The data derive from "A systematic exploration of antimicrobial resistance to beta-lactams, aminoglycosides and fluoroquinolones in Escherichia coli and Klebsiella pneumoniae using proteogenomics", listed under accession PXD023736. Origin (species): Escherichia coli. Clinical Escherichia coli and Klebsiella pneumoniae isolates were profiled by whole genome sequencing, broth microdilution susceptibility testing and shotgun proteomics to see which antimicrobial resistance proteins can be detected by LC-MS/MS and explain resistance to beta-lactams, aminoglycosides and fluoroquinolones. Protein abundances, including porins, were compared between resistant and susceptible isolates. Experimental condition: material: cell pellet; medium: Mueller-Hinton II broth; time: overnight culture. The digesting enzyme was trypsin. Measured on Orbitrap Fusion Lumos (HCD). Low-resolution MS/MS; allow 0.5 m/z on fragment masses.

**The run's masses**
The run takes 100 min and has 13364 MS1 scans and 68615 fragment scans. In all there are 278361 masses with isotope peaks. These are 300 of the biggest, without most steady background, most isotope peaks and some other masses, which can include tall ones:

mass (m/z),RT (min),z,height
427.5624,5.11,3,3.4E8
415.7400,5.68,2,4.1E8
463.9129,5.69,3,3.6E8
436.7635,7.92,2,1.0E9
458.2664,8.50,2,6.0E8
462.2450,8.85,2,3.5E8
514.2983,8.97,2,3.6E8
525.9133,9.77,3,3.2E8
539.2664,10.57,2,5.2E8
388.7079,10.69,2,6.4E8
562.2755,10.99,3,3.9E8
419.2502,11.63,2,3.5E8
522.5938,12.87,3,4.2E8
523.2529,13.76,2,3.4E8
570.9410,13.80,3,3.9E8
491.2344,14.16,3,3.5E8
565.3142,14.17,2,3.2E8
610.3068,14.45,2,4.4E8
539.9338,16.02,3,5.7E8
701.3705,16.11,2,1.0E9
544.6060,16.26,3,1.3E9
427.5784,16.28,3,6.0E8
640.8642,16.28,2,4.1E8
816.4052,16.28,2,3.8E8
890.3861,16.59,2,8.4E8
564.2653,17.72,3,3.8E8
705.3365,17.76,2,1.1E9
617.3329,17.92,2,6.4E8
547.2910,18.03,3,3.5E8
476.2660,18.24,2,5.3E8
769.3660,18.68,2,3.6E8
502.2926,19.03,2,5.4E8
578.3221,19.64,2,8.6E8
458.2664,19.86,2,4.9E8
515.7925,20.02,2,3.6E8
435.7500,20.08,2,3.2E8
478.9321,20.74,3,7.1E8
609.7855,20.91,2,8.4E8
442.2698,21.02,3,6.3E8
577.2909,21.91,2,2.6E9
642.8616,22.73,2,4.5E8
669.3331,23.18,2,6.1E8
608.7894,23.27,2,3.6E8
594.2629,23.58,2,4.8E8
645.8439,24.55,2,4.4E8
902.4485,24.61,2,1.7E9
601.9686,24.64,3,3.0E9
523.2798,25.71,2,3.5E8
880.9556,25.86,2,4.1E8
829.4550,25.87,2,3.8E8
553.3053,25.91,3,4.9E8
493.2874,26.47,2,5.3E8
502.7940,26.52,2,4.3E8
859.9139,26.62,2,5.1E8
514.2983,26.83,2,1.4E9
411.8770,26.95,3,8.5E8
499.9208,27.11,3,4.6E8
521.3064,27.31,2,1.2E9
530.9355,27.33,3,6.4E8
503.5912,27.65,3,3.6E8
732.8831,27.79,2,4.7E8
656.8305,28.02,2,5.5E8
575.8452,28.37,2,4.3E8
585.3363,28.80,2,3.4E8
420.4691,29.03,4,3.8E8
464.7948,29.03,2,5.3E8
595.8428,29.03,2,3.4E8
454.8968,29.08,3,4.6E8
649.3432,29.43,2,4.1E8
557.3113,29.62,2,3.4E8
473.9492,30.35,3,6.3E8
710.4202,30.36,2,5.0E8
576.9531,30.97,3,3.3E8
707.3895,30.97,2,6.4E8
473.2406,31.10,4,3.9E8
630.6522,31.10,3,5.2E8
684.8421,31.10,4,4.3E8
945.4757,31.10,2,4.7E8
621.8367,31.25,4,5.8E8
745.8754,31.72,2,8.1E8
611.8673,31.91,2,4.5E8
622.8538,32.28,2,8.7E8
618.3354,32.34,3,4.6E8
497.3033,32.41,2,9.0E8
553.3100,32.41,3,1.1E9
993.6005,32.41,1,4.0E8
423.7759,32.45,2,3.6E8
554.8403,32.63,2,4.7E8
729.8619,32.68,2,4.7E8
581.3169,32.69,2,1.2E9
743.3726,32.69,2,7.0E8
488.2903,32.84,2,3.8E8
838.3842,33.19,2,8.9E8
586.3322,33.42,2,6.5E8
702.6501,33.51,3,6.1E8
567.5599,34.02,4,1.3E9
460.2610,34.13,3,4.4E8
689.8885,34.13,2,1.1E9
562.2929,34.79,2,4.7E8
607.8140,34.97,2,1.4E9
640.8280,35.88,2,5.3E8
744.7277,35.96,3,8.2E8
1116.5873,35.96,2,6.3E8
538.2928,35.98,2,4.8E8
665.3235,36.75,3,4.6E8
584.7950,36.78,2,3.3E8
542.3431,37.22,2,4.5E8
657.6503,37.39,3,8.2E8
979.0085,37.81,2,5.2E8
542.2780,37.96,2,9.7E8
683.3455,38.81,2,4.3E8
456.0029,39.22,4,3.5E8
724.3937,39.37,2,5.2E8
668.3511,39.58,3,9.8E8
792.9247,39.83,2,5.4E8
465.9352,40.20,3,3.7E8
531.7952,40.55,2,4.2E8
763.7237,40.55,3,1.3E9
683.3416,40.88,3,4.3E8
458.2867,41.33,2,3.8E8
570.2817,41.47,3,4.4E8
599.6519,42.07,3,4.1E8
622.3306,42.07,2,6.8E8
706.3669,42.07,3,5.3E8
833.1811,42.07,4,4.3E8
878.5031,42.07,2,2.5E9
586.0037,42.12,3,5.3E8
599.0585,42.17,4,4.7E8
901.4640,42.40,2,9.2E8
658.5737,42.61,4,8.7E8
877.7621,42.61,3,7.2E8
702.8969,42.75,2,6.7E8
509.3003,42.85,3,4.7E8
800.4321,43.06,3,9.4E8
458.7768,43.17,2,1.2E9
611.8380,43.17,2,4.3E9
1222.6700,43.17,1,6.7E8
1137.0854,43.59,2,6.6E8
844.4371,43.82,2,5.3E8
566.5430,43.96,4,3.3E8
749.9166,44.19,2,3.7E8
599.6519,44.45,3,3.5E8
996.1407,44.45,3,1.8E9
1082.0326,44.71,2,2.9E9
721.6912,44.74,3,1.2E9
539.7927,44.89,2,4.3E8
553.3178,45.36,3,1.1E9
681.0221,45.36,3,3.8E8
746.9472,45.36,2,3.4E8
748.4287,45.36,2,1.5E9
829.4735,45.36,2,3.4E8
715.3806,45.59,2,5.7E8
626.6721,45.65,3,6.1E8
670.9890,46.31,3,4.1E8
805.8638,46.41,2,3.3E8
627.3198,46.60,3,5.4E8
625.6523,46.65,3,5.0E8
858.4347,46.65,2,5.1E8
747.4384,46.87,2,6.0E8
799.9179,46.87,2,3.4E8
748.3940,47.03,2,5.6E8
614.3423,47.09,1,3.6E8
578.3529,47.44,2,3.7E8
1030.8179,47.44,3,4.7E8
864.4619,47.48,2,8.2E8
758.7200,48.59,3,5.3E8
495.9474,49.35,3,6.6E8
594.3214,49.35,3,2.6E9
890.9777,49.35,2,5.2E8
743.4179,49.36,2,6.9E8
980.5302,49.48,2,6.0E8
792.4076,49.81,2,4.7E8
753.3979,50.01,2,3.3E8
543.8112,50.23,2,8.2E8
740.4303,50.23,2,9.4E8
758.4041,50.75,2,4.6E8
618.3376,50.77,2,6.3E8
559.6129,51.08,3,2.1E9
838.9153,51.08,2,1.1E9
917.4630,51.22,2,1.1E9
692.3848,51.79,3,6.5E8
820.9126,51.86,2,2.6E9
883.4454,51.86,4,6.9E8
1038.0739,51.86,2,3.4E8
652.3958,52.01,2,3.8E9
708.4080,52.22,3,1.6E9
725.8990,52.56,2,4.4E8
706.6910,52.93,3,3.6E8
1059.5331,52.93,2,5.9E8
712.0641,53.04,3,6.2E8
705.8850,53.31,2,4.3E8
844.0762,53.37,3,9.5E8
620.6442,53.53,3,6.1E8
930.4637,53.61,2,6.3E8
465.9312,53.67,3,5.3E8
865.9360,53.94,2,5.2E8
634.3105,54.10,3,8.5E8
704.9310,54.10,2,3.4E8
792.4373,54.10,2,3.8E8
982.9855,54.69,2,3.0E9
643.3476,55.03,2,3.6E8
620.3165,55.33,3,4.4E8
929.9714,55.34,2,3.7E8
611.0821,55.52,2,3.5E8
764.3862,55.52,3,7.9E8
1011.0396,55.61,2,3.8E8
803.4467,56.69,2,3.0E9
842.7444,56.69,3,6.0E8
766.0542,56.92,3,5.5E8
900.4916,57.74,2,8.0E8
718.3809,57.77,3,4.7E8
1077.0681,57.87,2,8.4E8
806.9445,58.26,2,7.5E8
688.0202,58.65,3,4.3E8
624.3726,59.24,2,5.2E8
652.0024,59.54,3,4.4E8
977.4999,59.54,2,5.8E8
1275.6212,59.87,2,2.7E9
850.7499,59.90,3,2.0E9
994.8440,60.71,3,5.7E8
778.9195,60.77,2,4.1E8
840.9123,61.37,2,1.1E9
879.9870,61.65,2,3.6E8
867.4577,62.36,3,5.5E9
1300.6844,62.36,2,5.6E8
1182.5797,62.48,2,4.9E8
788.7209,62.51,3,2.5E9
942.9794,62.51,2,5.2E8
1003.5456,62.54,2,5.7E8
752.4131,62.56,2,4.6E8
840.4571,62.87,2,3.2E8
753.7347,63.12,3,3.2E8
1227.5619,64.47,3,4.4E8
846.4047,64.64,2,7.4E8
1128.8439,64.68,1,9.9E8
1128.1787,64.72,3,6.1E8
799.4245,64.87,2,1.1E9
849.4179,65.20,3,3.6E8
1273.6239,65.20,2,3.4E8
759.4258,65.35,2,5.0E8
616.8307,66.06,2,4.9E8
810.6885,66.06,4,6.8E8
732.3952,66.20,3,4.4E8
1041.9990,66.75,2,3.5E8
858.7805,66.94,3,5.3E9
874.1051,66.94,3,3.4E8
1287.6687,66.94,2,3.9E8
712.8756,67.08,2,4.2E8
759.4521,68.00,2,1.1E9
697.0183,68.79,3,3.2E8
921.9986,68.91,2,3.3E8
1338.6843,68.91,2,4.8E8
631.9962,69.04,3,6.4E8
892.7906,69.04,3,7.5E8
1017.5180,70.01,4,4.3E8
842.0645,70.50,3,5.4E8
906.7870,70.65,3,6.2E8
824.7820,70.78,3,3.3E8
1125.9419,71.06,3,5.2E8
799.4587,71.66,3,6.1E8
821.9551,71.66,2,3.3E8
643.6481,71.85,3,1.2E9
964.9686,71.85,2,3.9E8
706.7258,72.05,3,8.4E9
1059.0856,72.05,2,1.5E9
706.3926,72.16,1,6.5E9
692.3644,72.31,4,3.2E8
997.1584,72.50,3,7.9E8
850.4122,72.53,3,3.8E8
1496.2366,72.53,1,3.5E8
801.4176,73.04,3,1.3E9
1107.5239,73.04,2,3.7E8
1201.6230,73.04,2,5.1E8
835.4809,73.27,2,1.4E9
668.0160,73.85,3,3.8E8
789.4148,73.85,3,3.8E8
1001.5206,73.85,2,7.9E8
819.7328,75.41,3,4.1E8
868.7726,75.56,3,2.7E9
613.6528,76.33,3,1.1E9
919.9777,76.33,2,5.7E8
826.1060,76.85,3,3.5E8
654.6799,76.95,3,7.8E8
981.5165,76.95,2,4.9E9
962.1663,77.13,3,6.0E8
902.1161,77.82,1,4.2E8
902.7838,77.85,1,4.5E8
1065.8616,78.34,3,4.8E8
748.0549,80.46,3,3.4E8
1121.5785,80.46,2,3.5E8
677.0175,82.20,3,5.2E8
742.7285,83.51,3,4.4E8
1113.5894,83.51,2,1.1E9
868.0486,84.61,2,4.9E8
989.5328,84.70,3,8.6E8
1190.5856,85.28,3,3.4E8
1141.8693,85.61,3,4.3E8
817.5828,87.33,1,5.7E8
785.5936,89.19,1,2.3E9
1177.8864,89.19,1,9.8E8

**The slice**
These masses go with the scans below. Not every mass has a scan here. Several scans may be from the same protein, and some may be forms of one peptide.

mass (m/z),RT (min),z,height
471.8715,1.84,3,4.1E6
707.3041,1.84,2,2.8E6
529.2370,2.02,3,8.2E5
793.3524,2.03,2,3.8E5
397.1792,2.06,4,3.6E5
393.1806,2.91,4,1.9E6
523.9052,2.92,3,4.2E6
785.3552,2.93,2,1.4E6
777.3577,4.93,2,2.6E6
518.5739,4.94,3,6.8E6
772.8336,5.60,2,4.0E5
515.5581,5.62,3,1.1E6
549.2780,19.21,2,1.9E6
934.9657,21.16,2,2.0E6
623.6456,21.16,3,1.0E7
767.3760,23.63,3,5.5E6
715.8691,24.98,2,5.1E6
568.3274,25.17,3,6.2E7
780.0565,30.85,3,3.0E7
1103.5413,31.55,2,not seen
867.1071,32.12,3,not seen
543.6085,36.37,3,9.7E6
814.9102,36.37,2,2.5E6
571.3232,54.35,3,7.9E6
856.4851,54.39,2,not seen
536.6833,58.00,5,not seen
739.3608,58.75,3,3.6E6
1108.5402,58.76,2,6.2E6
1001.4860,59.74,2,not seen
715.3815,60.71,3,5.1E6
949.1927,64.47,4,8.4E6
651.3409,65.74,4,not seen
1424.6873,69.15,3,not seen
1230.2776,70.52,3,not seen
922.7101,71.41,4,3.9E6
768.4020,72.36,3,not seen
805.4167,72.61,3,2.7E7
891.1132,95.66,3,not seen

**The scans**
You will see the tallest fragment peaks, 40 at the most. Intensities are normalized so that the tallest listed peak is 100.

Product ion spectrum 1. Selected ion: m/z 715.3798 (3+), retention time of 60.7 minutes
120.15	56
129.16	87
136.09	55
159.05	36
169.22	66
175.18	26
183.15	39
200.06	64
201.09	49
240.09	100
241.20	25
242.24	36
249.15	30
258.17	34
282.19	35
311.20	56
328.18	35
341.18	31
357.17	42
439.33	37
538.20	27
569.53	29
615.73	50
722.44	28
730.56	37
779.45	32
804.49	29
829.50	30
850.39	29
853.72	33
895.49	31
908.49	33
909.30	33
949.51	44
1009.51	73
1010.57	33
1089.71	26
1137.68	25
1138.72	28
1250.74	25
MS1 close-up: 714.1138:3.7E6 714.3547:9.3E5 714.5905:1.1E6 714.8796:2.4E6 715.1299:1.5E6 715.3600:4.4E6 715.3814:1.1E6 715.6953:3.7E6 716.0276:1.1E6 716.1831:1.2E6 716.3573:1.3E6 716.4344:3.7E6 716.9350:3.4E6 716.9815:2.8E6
First choice: no confident match

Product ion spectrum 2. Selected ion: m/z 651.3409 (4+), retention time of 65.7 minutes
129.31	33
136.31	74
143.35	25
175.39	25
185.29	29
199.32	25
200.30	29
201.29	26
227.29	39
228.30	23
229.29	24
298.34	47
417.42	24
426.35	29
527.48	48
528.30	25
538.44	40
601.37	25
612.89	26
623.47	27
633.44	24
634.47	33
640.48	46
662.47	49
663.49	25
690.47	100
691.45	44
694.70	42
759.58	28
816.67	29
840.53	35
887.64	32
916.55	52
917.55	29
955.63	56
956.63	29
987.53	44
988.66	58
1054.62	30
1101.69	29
First choice: DRFLSAPEAVEYGLVDSILTHRN
Estimated probability: 0.90
Assigned peaks: 136.31 imm(Y), 426.35 y3, 527.48 y4, 601.37 b5-H2O, 612.89 y11^2, 623.47 y5-NH3, 640.48 y5, 662.47 y18^3 or a6, 690.47 b6, 691.45 b6 isotope, 694.70 y12^2, 840.53 y7, 916.55 b8, 917.55 b8 isotope, 955.63 y8, 956.63 y8 isotope, 987.53 b9, 1054.62 y9

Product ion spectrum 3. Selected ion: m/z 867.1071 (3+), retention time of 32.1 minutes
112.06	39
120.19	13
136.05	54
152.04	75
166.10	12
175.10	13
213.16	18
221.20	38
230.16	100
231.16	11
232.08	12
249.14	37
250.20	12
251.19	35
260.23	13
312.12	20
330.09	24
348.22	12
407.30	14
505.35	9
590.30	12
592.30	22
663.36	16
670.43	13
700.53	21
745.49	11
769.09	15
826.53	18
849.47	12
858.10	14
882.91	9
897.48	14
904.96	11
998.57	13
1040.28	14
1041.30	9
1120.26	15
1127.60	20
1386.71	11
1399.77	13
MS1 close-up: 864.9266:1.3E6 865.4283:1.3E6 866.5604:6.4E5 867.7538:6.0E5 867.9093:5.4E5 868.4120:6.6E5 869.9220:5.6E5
First choice: MFQLSVQDIHPGEKAGDKEEAIR isolated at M+1
Estimated probability: 0.90
Assigned peaks: 120.19 imm(F), 175.10 y1, 251.19 a2, 407.30 b3, 590.30 b5-NH3, 700.53 y13^2, 745.49 y6, 769.09 y14^2, 882.91 y16^2, 1040.28 y19^2, 1399.77 y13

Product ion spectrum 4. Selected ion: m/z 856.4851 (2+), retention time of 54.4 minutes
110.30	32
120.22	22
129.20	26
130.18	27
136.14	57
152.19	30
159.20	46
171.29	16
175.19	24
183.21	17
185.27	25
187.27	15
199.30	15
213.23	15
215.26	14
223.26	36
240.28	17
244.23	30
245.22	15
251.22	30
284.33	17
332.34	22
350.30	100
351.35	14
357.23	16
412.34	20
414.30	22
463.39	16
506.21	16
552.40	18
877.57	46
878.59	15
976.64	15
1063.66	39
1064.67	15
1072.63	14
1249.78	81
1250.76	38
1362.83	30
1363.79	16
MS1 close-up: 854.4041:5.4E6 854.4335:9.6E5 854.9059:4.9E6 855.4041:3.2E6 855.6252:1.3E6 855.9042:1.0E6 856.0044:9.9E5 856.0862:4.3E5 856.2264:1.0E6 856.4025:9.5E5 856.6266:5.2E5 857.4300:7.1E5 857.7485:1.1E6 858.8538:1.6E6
First choice: LVHIWSVPVEYLTR
Estimated probability: 0.90
Assigned peaks: 110.30 imm(H), 136.14 imm(Y), 159.20 imm(W), 175.19 y1, 185.27 a2, 213.23 b2, 332.34 b3-H2O, 350.30 b3, 351.35 b3 isotope, 463.39 b4, 552.40 y4, 877.57 y7, 878.59 y7 isotope, 976.64 y8, 1063.66 y9, 1064.67 y9 isotope, 1249.78 y10, 1250.76 y10 isotope, 1362.83 y11, 1363.79 y11 isotope

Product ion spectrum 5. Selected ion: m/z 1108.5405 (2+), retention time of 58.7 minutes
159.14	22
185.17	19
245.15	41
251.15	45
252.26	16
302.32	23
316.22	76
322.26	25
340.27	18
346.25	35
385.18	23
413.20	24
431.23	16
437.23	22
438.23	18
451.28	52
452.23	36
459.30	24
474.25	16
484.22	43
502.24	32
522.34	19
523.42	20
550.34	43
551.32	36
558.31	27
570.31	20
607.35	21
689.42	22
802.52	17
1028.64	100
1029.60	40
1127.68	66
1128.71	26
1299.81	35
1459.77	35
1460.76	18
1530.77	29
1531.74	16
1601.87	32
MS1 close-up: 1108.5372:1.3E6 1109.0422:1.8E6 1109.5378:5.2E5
First choice: SVDEAIAAC(+57.02)GDVPEIMVIGGGR
Estimated probability: 0.99
Assigned peaks: 159.14 a2, 302.32 b3, 346.25 y4, 413.20 b4-H2O, 431.23 b4, 459.30 y5, 474.25 a5, 484.22 b5-H2O, 502.24 b5, 558.31 y6, 689.42 y7, 802.52 y8, 1028.64 y10, 1029.60 y10 isotope, 1127.68 y11, 1128.71 y11 isotope, 1299.81 y13, 1459.77 y14, 1460.76 y14 isotope, 1530.77 y15, 1531.74 y15 isotope, 1601.87 y16

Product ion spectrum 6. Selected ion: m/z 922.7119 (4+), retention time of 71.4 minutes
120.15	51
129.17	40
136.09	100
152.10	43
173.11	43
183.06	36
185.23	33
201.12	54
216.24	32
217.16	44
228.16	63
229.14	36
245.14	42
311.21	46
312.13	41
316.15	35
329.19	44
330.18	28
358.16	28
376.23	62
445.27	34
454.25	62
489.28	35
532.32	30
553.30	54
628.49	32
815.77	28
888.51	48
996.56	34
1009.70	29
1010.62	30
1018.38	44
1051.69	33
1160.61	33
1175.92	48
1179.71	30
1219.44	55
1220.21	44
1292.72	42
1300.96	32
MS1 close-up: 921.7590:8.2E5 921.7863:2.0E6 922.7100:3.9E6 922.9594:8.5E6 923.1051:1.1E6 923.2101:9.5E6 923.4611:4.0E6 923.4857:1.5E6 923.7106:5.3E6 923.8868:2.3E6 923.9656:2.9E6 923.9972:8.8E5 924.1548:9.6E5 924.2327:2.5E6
First choice: INTVESPFAEYSSLDELFQETYKHEQLITQK
Estimated probability: 0.90
Assigned peaks: 120.15 imm(F), 136.09 imm(Y), 228.16 b2, 245.14 y4^2, 311.21 b3-H2O, 329.19 b3, 358.16 y3-H2O, 376.23 y3, 489.28 y4, 888.51 b8, 996.56 y8, 1009.70 y16-NH3^2 or y25-H2O^3, 1018.38 y16^2, 1175.92 y19^2, 1219.44 y20^2, 1300.96 y21^2

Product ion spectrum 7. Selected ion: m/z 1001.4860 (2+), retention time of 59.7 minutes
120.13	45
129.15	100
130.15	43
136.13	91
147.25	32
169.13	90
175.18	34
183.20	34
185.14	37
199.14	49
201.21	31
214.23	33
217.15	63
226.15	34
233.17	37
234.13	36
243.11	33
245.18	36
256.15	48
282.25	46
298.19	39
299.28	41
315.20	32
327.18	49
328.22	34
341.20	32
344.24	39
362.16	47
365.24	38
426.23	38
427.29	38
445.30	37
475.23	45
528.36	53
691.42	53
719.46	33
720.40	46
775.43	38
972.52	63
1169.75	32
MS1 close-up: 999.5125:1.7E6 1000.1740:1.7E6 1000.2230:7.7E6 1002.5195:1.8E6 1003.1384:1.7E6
First choice: LMDDLGANVTPAIYYMSK
Estimated probability: 0.90
Assigned peaks: 129.15 y1-H2O, 136.13 imm(Y), 147.25 y1, 217.15 a2, 245.18 b2, 365.24 y3, 475.23 b4, 528.36 y4, 691.42 y5, 972.52 y8

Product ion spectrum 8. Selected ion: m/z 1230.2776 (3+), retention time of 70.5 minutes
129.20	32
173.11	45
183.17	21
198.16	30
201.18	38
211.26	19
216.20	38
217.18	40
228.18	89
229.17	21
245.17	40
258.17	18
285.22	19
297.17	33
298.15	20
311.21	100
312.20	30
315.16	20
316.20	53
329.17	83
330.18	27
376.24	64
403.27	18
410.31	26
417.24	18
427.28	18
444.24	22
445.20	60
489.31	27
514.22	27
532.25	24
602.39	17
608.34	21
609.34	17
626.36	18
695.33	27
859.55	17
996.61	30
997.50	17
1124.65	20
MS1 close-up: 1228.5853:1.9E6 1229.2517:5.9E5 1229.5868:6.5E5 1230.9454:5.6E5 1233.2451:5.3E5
First choice: INTVESPFAEYSSLDELFQETYKHEQLITQK isolated at M+1
Estimated probability: 0.90
Assigned peaks: 129.20 y1-H2O, 228.18 b2, 245.17 y4^2, 258.17 y2-NH3, 311.21 b3-H2O, 329.17 b3, 376.24 y3, 410.31 b4-H2O, 489.31 y4, 602.39 y5, 626.36 b6-H2O, 859.55 y7, 996.61 y8, 997.50 y8 isotope, 1124.65 y9

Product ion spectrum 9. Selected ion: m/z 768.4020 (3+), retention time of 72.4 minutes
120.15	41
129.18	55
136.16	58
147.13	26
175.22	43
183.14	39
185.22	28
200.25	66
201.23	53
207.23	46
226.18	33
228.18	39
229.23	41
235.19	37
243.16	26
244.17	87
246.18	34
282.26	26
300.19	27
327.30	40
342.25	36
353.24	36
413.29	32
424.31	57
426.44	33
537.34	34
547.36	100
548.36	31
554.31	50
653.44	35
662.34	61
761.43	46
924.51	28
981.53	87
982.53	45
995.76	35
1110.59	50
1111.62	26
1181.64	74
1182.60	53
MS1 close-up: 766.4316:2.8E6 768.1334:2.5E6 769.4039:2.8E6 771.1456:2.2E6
First choice: QVAAALVQAGNVAEGYVN(+0.98)GMLAR
Estimated probability: 0.95
Assigned peaks: 136.16 imm(Y), 175.22 y1, 200.25 a2, 228.18 b2, 246.18 y2, 282.26 b3-NH3, 353.24 b4-NH3, 537.34 b6-NH3, 547.36 y5, 548.36 y5 isotope, 554.31 b6, 653.44 b7, 662.34 y6, 761.43 y7, 924.51 y8, 981.53 y9, 982.53 y9 isotope, 1110.59 y10, 1111.62 y10 isotope, 1181.64 y11, 1182.60 y11 isotope

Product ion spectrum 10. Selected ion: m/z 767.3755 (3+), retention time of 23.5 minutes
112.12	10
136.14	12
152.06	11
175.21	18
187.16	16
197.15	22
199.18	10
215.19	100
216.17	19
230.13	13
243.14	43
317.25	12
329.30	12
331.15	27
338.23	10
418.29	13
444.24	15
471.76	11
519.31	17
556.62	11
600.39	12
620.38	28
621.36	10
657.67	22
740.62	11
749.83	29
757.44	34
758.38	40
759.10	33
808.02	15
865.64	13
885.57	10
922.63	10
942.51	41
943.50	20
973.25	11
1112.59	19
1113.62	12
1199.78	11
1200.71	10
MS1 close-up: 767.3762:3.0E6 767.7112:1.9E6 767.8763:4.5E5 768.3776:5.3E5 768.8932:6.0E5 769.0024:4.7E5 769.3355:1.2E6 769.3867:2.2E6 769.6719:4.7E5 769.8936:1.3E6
First choice: EILTNDVSDNSGLGQHTTTAAR
Estimated probability: 0.99
Assigned peaks: 175.21 y1, 215.19 a2, 243.14 b2, 317.25 y3, 338.23 b3-H2O, 418.29 y4, 471.76 y9^2, 519.31 y5, 600.39 y12^2, 620.38 y6, 621.36 y6 isotope, 657.67 y13^2, 757.44 y7, 758.38 y15^2, 808.02 y16^2, 865.64 y17^2, 885.57 y8, 922.63 y18^2, 942.51 y9, 943.50 y9 isotope, 973.25 y19^2, 1112.59 y11, 1113.62 y11 isotope, 1199.78 y12, 1200.71 y12 isotope

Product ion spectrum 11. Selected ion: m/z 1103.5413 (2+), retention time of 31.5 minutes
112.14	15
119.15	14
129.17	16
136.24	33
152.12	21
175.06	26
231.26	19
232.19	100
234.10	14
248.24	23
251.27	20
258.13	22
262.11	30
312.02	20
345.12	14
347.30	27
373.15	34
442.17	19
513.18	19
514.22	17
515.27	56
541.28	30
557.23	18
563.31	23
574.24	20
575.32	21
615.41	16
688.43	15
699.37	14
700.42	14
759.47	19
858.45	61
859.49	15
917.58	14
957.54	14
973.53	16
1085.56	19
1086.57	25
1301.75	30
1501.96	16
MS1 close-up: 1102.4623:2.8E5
First choice: QFNSDITVTNLDGTGKPAN(+0.98)GR
Estimated probability: 0.99
Assigned peaks: 175.06 y1, 232.19 y2, 248.24 a2, 258.13 b2-H2O, 347.30 y3, 373.15 b3-NH3, 515.27 y5, 574.24 b5-H2O, 575.32 b5-NH3, 688.43 b6-NH3, 700.42 y7, 858.45 y9, 859.49 y9 isotope, 973.53 y10, 1086.57 y11, 1301.75 y13, 1501.96 y15

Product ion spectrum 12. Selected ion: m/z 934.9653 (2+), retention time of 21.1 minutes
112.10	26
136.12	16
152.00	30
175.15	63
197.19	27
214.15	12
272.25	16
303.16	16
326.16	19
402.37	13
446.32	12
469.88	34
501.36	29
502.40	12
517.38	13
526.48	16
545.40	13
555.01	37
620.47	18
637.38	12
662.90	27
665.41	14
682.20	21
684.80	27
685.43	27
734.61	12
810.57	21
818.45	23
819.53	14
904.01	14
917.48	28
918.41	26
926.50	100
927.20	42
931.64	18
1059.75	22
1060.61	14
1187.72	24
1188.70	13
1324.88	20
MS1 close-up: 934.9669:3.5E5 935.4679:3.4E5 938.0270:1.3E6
First choice: GREMAHQQIGMEVLNR
Estimated probability: 0.99
Assigned peaks: 175.15 y1, 197.19 b2-NH3, 214.15 b2, 272.25 y2-NH3, 326.16 b3-NH3, 402.37 y3, 446.32 a4, 469.88 b8^2, 501.36 y4, 502.40 y4 isotope, 517.38 a5, 526.48 b9^2, 545.40 b5, 555.01 b10^2, 620.47 b11^2, 662.90 y11^2, 665.41 b6-NH3, 682.20 b6, 734.61 b13^2, 810.57 b7, 818.45 y7, 819.53 y7 isotope, 931.64 y8, 1059.75 y9, 1060.61 y9 isotope, 1187.72 y10, 1188.70 y10 isotope, 1324.88 y11

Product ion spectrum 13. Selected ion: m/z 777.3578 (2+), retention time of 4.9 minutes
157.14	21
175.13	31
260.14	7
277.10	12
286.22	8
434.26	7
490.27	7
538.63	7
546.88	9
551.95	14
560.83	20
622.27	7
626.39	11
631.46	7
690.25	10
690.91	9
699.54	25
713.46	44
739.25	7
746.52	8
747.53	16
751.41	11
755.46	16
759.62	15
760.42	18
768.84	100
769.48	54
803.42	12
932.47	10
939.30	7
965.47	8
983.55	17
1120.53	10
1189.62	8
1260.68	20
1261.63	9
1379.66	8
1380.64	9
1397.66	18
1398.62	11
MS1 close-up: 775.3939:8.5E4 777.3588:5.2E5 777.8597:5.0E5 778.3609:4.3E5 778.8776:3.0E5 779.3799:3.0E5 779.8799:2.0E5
First choice: RHAQEEMTHMQR
Estimated probability: 0.99
Assigned peaks: 157.14 y1-H2O, 175.13 y1, 277.10 b2-NH3, 286.22 y2-NH3, 434.26 y3, 560.83 b9^2, 622.27 b5, 626.39 b10^2, 699.54 y11^2, 751.41 b6, 768.84 parent-H2O^2, 803.42 y6, 932.47 y7, 965.47 b8-H2O, 983.55 b8, 1120.53 b9, 1189.62 y9, 1260.68 y10, 1261.63 y10 isotope, 1380.64 y11-NH3, 1397.66 y11, 1398.62 y11 isotope

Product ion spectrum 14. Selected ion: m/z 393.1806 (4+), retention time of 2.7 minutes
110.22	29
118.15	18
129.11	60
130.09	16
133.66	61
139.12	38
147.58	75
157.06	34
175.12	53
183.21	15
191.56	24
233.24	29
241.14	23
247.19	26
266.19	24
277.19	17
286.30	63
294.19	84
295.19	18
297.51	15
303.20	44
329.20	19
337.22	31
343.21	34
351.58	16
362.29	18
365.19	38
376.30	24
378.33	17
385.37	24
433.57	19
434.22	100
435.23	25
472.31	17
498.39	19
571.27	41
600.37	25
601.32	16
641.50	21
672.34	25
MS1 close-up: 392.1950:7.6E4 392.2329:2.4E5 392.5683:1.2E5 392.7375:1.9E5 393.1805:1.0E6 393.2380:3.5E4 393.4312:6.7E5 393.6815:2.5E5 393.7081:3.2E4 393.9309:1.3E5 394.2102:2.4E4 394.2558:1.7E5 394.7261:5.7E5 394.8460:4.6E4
First choice: RHAQEEM(+15.99)THMQR
Estimated probability: 0.99
Assigned peaks: 110.22 imm(H), 129.11 a1, 147.58 b2^2, 157.06 y1-H2O, 175.12 y1, 183.21 b3^2, 247.19 b4^2, 266.19 a2, 277.19 b2-NH3, 286.30 y4^2, 294.19 b2, 303.20 y2, 337.22 a3, 365.19 b3, 376.30 b6^2, 434.22 y3, 435.23 y3 isotope, 571.27 y4, 672.34 y5

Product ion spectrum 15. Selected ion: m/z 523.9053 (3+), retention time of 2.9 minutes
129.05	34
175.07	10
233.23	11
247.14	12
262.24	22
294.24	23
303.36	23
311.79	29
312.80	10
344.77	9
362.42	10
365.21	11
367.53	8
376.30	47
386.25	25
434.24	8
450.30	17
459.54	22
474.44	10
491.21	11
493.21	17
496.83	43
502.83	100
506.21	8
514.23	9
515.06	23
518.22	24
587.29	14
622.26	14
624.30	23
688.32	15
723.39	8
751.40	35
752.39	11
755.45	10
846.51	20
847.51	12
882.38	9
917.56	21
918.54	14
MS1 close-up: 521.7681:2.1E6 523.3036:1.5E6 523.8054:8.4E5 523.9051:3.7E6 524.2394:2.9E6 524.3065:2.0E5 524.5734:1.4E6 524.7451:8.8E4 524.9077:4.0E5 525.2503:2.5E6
The same neutral mass as scan 14, at another charge and at about the same time. A modification may sit on another residue here, which would move the fragments between the two sites. Recurring here: scan 14's b2, b3, b4^2, b6^2 and y1.
First choice: RHAQEEMTHM(+15.99)QR
Estimated probability: 0.99
Assigned peaks: 129.05 a1, 175.07 y1, 247.14 b4^2, 294.24 b2, 311.79 b5^2, 344.77 y5^2, 365.21 b3, 376.30 b6^2, 450.30 y3, 493.21 b4, 518.22 parent-H2O^3, 587.29 y4, 622.26 b5, 688.32 y5, 751.40 b6, 752.39 b6 isotope, 882.38 b7

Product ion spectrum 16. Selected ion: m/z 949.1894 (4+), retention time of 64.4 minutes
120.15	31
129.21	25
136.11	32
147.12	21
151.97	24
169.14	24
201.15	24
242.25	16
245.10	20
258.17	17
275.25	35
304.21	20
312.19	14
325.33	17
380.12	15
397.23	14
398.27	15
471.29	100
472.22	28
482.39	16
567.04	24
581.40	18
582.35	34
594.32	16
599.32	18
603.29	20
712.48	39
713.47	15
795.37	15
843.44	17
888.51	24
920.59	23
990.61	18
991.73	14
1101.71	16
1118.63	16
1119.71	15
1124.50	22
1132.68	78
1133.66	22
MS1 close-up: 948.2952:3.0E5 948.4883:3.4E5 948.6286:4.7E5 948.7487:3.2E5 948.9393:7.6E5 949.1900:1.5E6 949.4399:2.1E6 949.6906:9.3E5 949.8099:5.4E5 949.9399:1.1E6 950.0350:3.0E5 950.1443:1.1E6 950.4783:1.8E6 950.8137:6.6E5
First choice: unassigned

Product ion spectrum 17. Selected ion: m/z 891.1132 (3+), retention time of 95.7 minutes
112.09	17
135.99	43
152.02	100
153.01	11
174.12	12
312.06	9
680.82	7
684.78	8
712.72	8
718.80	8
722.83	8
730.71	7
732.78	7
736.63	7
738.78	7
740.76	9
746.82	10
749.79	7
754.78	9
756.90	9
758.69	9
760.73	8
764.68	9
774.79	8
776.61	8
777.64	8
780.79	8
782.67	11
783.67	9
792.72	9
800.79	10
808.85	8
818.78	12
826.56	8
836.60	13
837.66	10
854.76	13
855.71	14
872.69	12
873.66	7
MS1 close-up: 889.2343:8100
First choice: unassigned

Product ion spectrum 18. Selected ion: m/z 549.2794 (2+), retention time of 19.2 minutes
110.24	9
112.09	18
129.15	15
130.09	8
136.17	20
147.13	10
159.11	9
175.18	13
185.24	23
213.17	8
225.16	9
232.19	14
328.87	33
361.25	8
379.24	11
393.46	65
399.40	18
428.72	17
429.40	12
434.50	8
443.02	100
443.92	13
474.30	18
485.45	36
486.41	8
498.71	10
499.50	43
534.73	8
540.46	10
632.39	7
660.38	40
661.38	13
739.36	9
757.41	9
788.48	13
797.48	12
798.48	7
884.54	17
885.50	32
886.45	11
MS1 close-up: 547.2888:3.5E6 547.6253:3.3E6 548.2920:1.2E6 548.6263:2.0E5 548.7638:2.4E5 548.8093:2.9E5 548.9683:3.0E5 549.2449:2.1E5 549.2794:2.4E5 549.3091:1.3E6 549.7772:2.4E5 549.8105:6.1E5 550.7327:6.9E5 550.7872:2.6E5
First choice: GGVSHWLEGR
Estimated probability: 0.99
Assigned peaks: 110.24 imm(H), 159.11 imm(W), 175.18 y1, 232.19 y2, 361.25 y3, 399.40 y6^2, 443.02 y7^2, 474.30 y4, 540.46 parent-H2O^2, 660.38 y5, 661.38 y5 isotope, 797.48 y6, 798.48 y6 isotope, 884.54 y7

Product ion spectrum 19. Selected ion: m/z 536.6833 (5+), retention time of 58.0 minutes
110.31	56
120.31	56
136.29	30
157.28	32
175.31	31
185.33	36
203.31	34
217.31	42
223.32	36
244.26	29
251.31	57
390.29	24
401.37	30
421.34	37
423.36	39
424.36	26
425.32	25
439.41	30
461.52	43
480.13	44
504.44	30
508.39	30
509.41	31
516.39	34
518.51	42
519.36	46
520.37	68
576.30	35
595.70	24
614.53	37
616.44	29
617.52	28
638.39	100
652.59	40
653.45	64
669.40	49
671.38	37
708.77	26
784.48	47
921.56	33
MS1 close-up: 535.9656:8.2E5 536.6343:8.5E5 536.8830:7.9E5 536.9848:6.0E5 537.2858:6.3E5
First choice: HITSVMVADGDHLLGVLHMHDLLR
Estimated probability: 0.99
Assigned peaks: 175.31 y1, 223.32 a2, 251.31 b2, 401.37 y3, 439.41 b4, 461.52 y7^2, 516.39 y4, 520.37 b5-H2O, 576.30 y15^3, 614.53 y16^3, 638.39 y17^3, 652.59 y11^2, 653.45 y5, 669.40 b6, 671.38 y18^3, 708.77 y12^2 or y19-H2O^3, 784.48 y6, 921.56 y7

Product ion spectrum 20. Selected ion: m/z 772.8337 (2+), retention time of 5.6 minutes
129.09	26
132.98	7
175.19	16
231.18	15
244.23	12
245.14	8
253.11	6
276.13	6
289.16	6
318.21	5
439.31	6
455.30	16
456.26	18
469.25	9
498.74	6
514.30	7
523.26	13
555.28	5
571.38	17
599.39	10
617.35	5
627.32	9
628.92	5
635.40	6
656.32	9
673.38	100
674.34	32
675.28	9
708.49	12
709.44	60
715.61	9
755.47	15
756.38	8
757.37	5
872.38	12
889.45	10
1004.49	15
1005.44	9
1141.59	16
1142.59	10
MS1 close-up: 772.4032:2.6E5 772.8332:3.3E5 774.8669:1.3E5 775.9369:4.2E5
First choice: DC(+57.02)KHDTDPGC(+57.02)AIR
Estimated probability: 0.99
Assigned peaks: 175.19 y1, 276.13 b2, 523.26 b4-H2O, 571.38 y10^2, 635.40 y11^2, 656.32 b5, 673.38 y6, 674.34 y6 isotope, 715.61 y12^2, 757.37 b6, 872.38 b7, 889.45 y8, 1004.49 y9, 1005.44 y9 isotope, 1141.59 y10, 1142.59 y10 isotope

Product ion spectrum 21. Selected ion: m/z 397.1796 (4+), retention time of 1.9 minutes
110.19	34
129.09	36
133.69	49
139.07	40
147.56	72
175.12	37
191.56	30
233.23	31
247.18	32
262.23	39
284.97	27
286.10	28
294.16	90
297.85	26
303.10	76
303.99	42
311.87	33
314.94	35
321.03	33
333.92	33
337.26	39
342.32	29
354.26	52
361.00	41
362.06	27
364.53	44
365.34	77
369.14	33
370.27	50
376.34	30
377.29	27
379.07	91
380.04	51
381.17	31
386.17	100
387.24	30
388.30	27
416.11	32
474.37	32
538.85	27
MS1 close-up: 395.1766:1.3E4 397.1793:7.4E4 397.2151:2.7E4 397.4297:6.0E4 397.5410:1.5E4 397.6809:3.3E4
Relative to scan 15, the neutral mass is about 16.00 Da heavier. The peaks in common include scan 15's b2, b5^2, b6^2 and y1.
First choice: RHAQEEM(+15.99)THM(+15.99)QR
Estimated probability: 0.99
Assigned peaks: 110.19 imm(H), 129.09 a1, 175.12 y1, 286.10 y2-NH3, 294.16 b2, 303.10 y2, 311.87 b5^2, 337.26 a3, 365.34 b3 or y8^3, 376.34 b6^2

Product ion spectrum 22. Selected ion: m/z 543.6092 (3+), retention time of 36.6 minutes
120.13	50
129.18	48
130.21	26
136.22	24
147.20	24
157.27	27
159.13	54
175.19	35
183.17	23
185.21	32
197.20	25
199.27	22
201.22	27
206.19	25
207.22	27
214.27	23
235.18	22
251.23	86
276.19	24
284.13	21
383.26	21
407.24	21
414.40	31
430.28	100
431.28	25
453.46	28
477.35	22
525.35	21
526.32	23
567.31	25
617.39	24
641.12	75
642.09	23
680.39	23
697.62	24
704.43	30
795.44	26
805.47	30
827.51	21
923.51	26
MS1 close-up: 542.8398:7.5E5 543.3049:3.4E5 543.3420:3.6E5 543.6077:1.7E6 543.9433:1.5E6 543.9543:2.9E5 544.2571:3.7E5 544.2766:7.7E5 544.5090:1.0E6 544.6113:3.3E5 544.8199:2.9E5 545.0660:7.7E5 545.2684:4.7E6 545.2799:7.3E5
First choice: MFQLSVQDIHPGEK
Estimated probability: 0.99
Assigned peaks: 120.13 imm(F), 129.18 y1-H2O, 147.20 y1, 251.23 a2, 276.19 y2, 284.13 y5^2, 407.24 b3, 430.28 y4, 431.28 y4 isotope, 453.46 y8-H2O^2, 567.31 y5, 680.39 y6, 795.44 y7, 923.51 y8

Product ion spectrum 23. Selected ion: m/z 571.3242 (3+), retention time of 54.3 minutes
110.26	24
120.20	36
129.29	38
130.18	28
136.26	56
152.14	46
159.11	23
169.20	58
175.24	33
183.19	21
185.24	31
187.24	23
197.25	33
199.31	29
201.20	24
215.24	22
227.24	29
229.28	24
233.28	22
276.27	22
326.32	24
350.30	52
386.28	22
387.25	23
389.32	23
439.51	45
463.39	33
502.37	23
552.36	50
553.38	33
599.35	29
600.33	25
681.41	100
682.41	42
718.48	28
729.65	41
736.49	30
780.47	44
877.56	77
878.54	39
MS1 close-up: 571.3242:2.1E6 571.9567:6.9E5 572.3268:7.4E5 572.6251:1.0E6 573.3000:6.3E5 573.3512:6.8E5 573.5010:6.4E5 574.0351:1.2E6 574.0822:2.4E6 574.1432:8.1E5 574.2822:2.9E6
The same neutral mass as scan 4, in a different charge state and at about the same time. The peaks in common include that scan's b3, b4, y1, y4 and y7.
First choice: LVHIWSVPVEYLTR
Estimated probability: 0.99
Assigned peaks: 110.26 imm(H), 136.26 imm(Y), 159.11 imm(W), 175.24 y1, 185.24 a2, 276.27 y2, 350.30 b3, 389.32 y3, 439.51 y7^2, 463.39 b4, 552.36 y4, 681.41 y5, 682.41 y5 isotope, 718.48 b6-H2O, 736.49 b6, 780.47 y6, 877.56 y7, 878.54 y7 isotope

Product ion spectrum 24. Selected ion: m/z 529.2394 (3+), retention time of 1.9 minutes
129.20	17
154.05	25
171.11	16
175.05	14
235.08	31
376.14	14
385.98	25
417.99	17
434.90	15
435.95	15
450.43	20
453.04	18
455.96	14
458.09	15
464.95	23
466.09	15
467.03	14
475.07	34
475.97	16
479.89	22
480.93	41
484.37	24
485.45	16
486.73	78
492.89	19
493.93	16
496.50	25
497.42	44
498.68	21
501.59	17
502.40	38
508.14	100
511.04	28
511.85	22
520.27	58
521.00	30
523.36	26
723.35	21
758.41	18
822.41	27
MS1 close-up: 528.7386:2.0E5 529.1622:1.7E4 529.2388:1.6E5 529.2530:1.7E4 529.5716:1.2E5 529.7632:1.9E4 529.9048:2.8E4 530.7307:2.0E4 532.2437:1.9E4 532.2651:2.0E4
First choice: RHAQEEM(+15.99)THM(+15.99)QR
Estimated probability: 0.50
Assigned peaks: 129.20 a1, 175.05 y1, 376.14 b6^2, 523.36 parent-H2O^3

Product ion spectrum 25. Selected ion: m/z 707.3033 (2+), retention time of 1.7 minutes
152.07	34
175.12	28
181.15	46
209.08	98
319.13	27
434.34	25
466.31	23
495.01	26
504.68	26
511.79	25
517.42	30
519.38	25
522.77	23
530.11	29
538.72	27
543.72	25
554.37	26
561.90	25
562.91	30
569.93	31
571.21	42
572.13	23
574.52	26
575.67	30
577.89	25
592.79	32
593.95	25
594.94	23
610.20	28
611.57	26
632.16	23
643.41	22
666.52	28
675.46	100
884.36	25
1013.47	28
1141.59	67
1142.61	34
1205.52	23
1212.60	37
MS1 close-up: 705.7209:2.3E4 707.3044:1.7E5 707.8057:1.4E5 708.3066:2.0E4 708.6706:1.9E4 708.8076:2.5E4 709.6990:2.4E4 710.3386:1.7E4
Relative to scan 14, this peptide measures about 156.10 Da lighter. Shared peaks include scan 14's y1, y3 and y4. Moved by the same mass: that scan's b3 to 209.08 (b2 here).
First choice: HAQEEM(+15.99)THMQR
Estimated probability: 0.98
Assigned peaks: 175.12 y1, 181.15 a2, 209.08 b2, 319.13 b3-H2O, 434.34 y3, 466.31 b4, 554.37 y4-NH3, 571.21 y4, 1205.52 y9

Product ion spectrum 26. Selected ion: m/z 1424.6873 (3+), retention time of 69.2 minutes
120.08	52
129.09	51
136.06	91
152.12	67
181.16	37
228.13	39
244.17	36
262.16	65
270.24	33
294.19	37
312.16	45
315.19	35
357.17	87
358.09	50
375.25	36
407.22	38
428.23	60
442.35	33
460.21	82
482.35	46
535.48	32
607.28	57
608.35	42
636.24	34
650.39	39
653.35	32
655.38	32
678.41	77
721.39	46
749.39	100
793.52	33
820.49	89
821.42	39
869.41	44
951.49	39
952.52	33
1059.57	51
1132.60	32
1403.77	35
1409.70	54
First choice: INELAHAAMTNQDYPTFNFLQWYVSEQHEEEKLFK isolated at M+1
Estimated probability: 0.85
Assigned peaks: 120.08 imm(F), 129.09 y1-H2O, 136.06 imm(Y), 228.13 b2, 294.19 y2, 357.17 b3, 375.25 b7^2, 407.22 y3, 535.48 y4, 678.41 b6, 749.39 b7, 793.52 y6, 820.49 b8, 821.42 b8 isotope, 951.49 b9, 1059.57 y8, 1403.77 y11, 1409.70 b13

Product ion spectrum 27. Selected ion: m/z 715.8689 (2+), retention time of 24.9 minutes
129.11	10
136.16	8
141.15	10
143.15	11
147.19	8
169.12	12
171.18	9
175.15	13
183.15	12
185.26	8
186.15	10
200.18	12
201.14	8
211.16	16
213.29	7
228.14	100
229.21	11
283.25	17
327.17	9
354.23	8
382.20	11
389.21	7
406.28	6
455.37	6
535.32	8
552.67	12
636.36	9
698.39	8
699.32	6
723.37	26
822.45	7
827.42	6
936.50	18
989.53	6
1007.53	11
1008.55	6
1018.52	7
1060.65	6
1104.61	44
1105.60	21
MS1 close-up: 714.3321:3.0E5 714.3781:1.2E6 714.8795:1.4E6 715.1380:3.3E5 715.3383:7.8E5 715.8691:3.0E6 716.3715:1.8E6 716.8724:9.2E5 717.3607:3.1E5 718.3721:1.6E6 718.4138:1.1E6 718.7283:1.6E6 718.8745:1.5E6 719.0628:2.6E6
First choice: LNVPANVSTEQMK
Estimated probability: 0.99
Assigned peaks: 129.11 y1-H2O, 147.19 y1, 200.18 a2, 211.16 b2-NH3, 228.14 b2, 327.17 b3, 389.21 y3-NH3, 535.32 y4, 636.36 y5, 723.37 y6, 822.45 y7, 936.50 y8, 989.53 y9-H2O, 1007.53 y9, 1104.61 y10, 1105.60 y10 isotope

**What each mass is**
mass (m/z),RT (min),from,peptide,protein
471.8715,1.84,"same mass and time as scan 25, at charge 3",HAQEEM(+15.99)THMQR,ftnA
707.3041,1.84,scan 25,HAQEEM(+15.99)THMQR,ftnA
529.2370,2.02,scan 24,RHAQEEM(+15.99)THM(+15.99)QR (only a guess),"ftnA, if the peptide is right"
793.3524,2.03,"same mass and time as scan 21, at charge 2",RHAQEEM(+15.99)THM(+15.99)QR,ftnA
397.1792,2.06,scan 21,RHAQEEM(+15.99)THM(+15.99)QR,ftnA
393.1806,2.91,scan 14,RHAQEEM(+15.99)THMQR,ftnA
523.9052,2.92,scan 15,RHAQEEMTHM(+15.99)QR,ftnA
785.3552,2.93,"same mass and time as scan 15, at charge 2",RHAQEEMTHM(+15.99)QR,ftnA
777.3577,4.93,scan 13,RHAQEEMTHMQR,ftnA
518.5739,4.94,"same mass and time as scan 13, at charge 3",RHAQEEMTHMQR,ftnA
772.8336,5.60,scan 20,DC(+57.02)KHDTDPGC(+57.02)AIR,rsgA
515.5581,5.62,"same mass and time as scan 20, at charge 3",DC(+57.02)KHDTDPGC(+57.02)AIR,rsgA
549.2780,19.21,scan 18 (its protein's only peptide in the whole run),GGVSHWLEGR,yffS (rests on one peptide)
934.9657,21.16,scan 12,GREMAHQQIGMEVLNR,infC
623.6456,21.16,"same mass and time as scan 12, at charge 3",GREMAHQQIGMEVLNR,infC
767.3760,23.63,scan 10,EILTNDVSDNSGLGQHTTTAAR,rsgA
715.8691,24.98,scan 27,LNVPANVSTEQMK,dsbG
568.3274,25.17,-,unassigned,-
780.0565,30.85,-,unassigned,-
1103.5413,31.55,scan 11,QFNSDITVTNLDGTGKPAN(+0.98)GR,fruB
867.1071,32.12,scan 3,MFQLSVQDIHPGEKAGDKEEAIR isolated at M+1,fruB
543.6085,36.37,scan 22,MFQLSVQDIHPGEK,fruB
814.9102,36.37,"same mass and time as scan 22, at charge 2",MFQLSVQDIHPGEK,fruB
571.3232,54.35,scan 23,LVHIWSVPVEYLTR,narI
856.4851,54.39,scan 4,LVHIWSVPVEYLTR,narI
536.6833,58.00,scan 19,HITSVMVADGDHLLGVLHMHDLLR,kdsD
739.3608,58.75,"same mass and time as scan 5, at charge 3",SVDEAIAAC(+57.02)GDVPEIMVIGGGR,folA
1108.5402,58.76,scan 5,SVDEAIAAC(+57.02)GDVPEIMVIGGGR,folA
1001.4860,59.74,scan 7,LMDDLGANVTPAIYYMSK,dsbG
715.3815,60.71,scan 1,unassigned,-
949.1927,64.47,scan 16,unassigned,-
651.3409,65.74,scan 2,DRFLSAPEAVEYGLVDSILTHRN,clpP
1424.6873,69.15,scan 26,INELAHAAMTNQDYPTFNFLQWYVSEQHEEEKLFK isolated at M+1,ftnA
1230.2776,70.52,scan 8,INTVESPFAEYSSLDELFQETYKHEQLITQK isolated at M+1,ftnA
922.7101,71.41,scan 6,INTVESPFAEYSSLDELFQETYKHEQLITQK,ftnA
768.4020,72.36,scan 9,QVAAALVQAGNVAEGYVN(+0.98)GMLAR,fruB
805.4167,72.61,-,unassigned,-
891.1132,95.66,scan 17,unassigned,-

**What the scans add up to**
- Scans 3, 9, 11 and 22: 4 peptides of Multiphosphoryl transfer protein (fruB, P69812). These scans cover residues 1-46 and 312-332 of its 376 residues.
- Scans 6, 8, 13, 14, 15, 21, 25 and 26: 4 peptides of Bacterial non-heme ferritin (ftnA, P0A9A0). These scans cover residues 45-56 and 70-135 of its 165 residues. Scan 24 may belong here too.
- Scans 7 and 27: 2 peptides of Thiol:disulfide interchange protein DsbG (dsbG, P58320). These scans cover residues 188-200 and 208-225 of its 248 residues.
- Scans 10 and 20: 2 peptides of Small ribosomal subunit biogenesis GTPase RsgA (rsgA, Q8XDP1). These scans cover residues 233-254 and 301-313 of its 350 residues.